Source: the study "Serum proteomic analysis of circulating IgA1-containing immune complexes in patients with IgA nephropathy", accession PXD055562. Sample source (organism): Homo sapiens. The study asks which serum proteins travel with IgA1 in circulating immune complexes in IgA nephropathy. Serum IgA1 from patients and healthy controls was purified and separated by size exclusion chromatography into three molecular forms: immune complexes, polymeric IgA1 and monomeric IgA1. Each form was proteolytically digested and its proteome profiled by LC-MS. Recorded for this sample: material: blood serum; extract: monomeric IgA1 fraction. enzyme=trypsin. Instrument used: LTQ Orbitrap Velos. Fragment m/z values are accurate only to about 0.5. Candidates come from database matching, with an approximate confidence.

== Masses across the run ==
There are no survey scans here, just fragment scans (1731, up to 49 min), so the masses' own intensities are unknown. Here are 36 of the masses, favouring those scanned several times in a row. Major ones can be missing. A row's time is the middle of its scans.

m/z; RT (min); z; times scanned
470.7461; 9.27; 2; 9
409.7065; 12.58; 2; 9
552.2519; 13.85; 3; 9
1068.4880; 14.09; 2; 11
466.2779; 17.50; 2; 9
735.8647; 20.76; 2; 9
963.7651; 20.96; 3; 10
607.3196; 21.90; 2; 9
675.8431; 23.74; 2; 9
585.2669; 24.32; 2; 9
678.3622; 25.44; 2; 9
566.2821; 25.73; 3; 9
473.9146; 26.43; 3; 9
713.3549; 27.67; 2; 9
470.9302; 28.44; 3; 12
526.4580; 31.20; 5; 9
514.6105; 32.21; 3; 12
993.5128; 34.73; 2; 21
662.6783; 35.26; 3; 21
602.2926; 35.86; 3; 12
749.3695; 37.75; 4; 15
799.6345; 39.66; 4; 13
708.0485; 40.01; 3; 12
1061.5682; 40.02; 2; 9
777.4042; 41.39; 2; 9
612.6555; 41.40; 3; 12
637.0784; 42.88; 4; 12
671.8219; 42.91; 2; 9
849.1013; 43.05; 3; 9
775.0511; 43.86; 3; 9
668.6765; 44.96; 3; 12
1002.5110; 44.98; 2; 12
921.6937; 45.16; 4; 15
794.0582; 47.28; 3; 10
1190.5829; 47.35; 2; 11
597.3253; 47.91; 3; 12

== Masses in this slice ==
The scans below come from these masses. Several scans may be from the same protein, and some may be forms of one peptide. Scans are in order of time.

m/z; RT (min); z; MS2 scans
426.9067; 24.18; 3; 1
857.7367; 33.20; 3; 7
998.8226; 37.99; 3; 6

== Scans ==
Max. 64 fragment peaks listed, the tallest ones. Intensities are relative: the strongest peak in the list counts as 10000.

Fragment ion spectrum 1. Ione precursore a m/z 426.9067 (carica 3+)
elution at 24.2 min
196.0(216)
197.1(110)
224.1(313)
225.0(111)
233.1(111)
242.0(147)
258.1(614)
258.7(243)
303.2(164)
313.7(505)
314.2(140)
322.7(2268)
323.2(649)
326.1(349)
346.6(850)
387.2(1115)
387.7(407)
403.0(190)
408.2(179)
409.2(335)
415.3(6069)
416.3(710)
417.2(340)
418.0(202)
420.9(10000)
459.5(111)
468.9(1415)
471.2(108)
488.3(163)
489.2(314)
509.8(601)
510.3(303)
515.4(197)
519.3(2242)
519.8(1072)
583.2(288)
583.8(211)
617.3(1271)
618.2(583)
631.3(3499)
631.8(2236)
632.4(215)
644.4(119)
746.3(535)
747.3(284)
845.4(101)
Candidates, best first:
1. QLTYEEVLKR - high, 99%
Protein: Inter-alpha-trypsin inhibitor heavy chain H1 (ITIH1, P19827)
Peak assignments: y5 at 644.4, y5++ at 322.7, y6++ at 387.2, y7++ at 468.9, y8++ at 519.3, y8+++ at 346.6, y8-H2O++ at 510.3, b2-H2O at 224.1, b3-NH3 at 326.1, b5-H2O at 617.3, b6-H2O at 746.3, parent-H2O+++ at 420.9, b5-H2O isotope at 618.2, b6-H2O isotope at 747.3

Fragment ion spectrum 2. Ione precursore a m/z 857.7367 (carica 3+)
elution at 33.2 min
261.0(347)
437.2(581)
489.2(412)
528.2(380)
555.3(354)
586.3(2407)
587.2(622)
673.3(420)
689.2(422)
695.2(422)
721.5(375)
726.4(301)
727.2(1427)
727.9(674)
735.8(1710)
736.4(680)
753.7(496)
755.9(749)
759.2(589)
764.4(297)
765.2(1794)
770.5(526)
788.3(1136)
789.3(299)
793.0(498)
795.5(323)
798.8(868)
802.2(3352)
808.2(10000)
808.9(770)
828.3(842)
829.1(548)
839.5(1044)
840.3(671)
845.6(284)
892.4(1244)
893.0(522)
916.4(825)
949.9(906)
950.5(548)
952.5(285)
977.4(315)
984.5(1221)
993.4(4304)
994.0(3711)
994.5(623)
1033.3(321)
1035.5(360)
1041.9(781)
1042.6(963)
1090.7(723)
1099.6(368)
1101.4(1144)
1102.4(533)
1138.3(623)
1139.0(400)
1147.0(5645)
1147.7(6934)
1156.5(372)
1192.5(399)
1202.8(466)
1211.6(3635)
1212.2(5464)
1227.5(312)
Candidates, best first:
1. GMADQDGLKPTIDKPSEDSPPLEM - high, 99%
Protein: Inter-alpha-trypsin inhibitor heavy chain H1 (ITIH1, P19827)
Peak assignments: y4 at 489.2, y5 at 586.3, y6 at 673.3, y10 at 1101.4, y18++ at 977.4, y21++ at 1156.5, b9 at 916.4, b12 at 1227.5, b14++ at 735.8, b18++ at 949.9, b19++ at 993.4, b20++ at 1041.9, b22++ at 1147.0, b22+++ at 765.2, b23++ at 1211.6, b23+++ at 808.2, y2-H2O at 261.0, b19-H2O++ at 984.5, y7 or b8 at 788.3, y15++ or b16++ at 828.3, y16++ or b17++ at 892.4, y5 isotope at 587.2, y10 isotope at 1102.4

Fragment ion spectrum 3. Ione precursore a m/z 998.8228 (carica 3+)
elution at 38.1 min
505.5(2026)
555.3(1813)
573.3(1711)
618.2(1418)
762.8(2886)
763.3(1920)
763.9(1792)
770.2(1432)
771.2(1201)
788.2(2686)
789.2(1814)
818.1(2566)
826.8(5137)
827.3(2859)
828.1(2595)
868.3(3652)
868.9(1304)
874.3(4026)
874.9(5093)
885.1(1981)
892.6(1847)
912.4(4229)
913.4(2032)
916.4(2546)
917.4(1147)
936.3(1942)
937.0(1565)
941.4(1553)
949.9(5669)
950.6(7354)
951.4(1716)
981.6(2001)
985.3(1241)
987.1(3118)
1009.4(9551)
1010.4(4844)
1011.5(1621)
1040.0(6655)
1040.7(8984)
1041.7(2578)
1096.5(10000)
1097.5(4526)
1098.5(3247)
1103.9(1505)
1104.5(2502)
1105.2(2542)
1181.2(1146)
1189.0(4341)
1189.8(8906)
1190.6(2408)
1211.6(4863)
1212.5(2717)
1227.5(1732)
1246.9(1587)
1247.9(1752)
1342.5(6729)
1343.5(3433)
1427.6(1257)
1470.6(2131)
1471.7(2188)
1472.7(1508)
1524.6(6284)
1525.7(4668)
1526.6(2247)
Relative to scan 2, this peptide measures about 423.26 Da heavier. The peaks in common include scan 2's b9, b12 and b18++. Shifted by that mass, divided by the ion's charge: scan 2's y4 to 912.4 (y8 here), y5 to 1009.4 (y9 here), y6 to 1096.5 (y10 here), y10 to 1524.6 (y14 here), y18++ to 1189.0 (y22++ here).
Candidates, best first:
1. GMADQDGLKPTIDKPSEDSPPLEMLGPR - high, 99%
Protein: Inter-alpha-trypsin inhibitor heavy chain H1 (ITIH1, P19827)
Peak assignments: y5 at 573.3, y8 at 912.4, y9 at 1009.4, y9++ at 505.5, y10 at 1096.5, y11 at 1211.6, y13 at 1427.6, y14 at 1524.6, y14++ at 762.8, y15++ at 826.8, y19++ at 1040.0, y20++ at 1104.5, y22++ at 1189.0, y23++ at 1246.9, y24+++ at 874.3, y26+++ at 936.3, b6 at 618.2, b8 at 788.2, b9 at 916.4, b12 at 1227.5, b13 at 1342.5, b14 at 1470.6, b17++ at 892.6, b18++ at 949.9, y5-H2O at 555.3, b8-H2O at 770.2, y8 isotope at 913.4, b9 isotope at 917.4, y9 isotope at 1010.4, y10 isotope at 1097.5, y11 isotope at 1212.5, b13 isotope at 1343.5, b14 isotope at 1471.7, y14 isotope at 1525.7

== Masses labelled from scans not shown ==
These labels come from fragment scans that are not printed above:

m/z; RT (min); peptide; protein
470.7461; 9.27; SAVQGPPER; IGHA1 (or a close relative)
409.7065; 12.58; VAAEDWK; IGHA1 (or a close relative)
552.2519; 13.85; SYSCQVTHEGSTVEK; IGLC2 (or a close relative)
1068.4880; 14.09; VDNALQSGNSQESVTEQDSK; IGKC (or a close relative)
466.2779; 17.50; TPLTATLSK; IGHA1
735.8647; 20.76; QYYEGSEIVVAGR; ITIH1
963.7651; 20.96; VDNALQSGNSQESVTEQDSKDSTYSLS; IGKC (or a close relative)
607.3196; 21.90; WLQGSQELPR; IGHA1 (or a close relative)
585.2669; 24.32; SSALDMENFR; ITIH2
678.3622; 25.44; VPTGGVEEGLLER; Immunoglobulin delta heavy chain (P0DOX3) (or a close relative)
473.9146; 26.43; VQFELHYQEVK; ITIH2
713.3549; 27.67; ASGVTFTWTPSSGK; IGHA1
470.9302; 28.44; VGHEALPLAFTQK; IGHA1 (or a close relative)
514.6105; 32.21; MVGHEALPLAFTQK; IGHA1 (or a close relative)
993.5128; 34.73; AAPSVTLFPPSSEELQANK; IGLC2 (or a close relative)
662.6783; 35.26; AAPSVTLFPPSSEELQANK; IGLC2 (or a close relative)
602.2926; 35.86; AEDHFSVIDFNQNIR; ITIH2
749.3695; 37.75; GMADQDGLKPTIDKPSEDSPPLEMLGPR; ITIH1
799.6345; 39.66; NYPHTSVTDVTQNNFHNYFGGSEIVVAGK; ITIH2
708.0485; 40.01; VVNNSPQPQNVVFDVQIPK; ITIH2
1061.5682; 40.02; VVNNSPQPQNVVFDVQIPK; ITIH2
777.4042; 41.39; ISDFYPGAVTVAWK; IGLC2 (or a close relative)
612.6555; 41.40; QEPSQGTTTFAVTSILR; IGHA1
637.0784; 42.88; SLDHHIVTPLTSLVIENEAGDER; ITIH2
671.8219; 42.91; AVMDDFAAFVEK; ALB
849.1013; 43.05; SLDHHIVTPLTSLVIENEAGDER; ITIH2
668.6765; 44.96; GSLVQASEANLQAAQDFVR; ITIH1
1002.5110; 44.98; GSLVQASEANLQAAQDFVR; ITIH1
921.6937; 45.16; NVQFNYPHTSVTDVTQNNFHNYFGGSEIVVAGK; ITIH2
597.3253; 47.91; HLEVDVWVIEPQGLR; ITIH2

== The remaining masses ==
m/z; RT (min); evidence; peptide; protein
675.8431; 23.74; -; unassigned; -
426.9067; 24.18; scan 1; QLTYEEVLKR; ITIH1
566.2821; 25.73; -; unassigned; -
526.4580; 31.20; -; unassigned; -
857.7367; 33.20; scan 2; GMADQDGLKPTIDKPSEDSPPLEM; ITIH1
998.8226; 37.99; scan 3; GMADQDGLKPTIDKPSEDSPPLEMLGPR; ITIH1
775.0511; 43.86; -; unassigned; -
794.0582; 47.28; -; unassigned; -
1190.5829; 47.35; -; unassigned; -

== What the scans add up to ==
- Scans 1, 2 and 3: 3 peptides of Inter-alpha-trypsin inhibitor heavy chain H1 (ITIH1, P19827). These scans cover residues 161-170 and 613-640 of its 911 residues.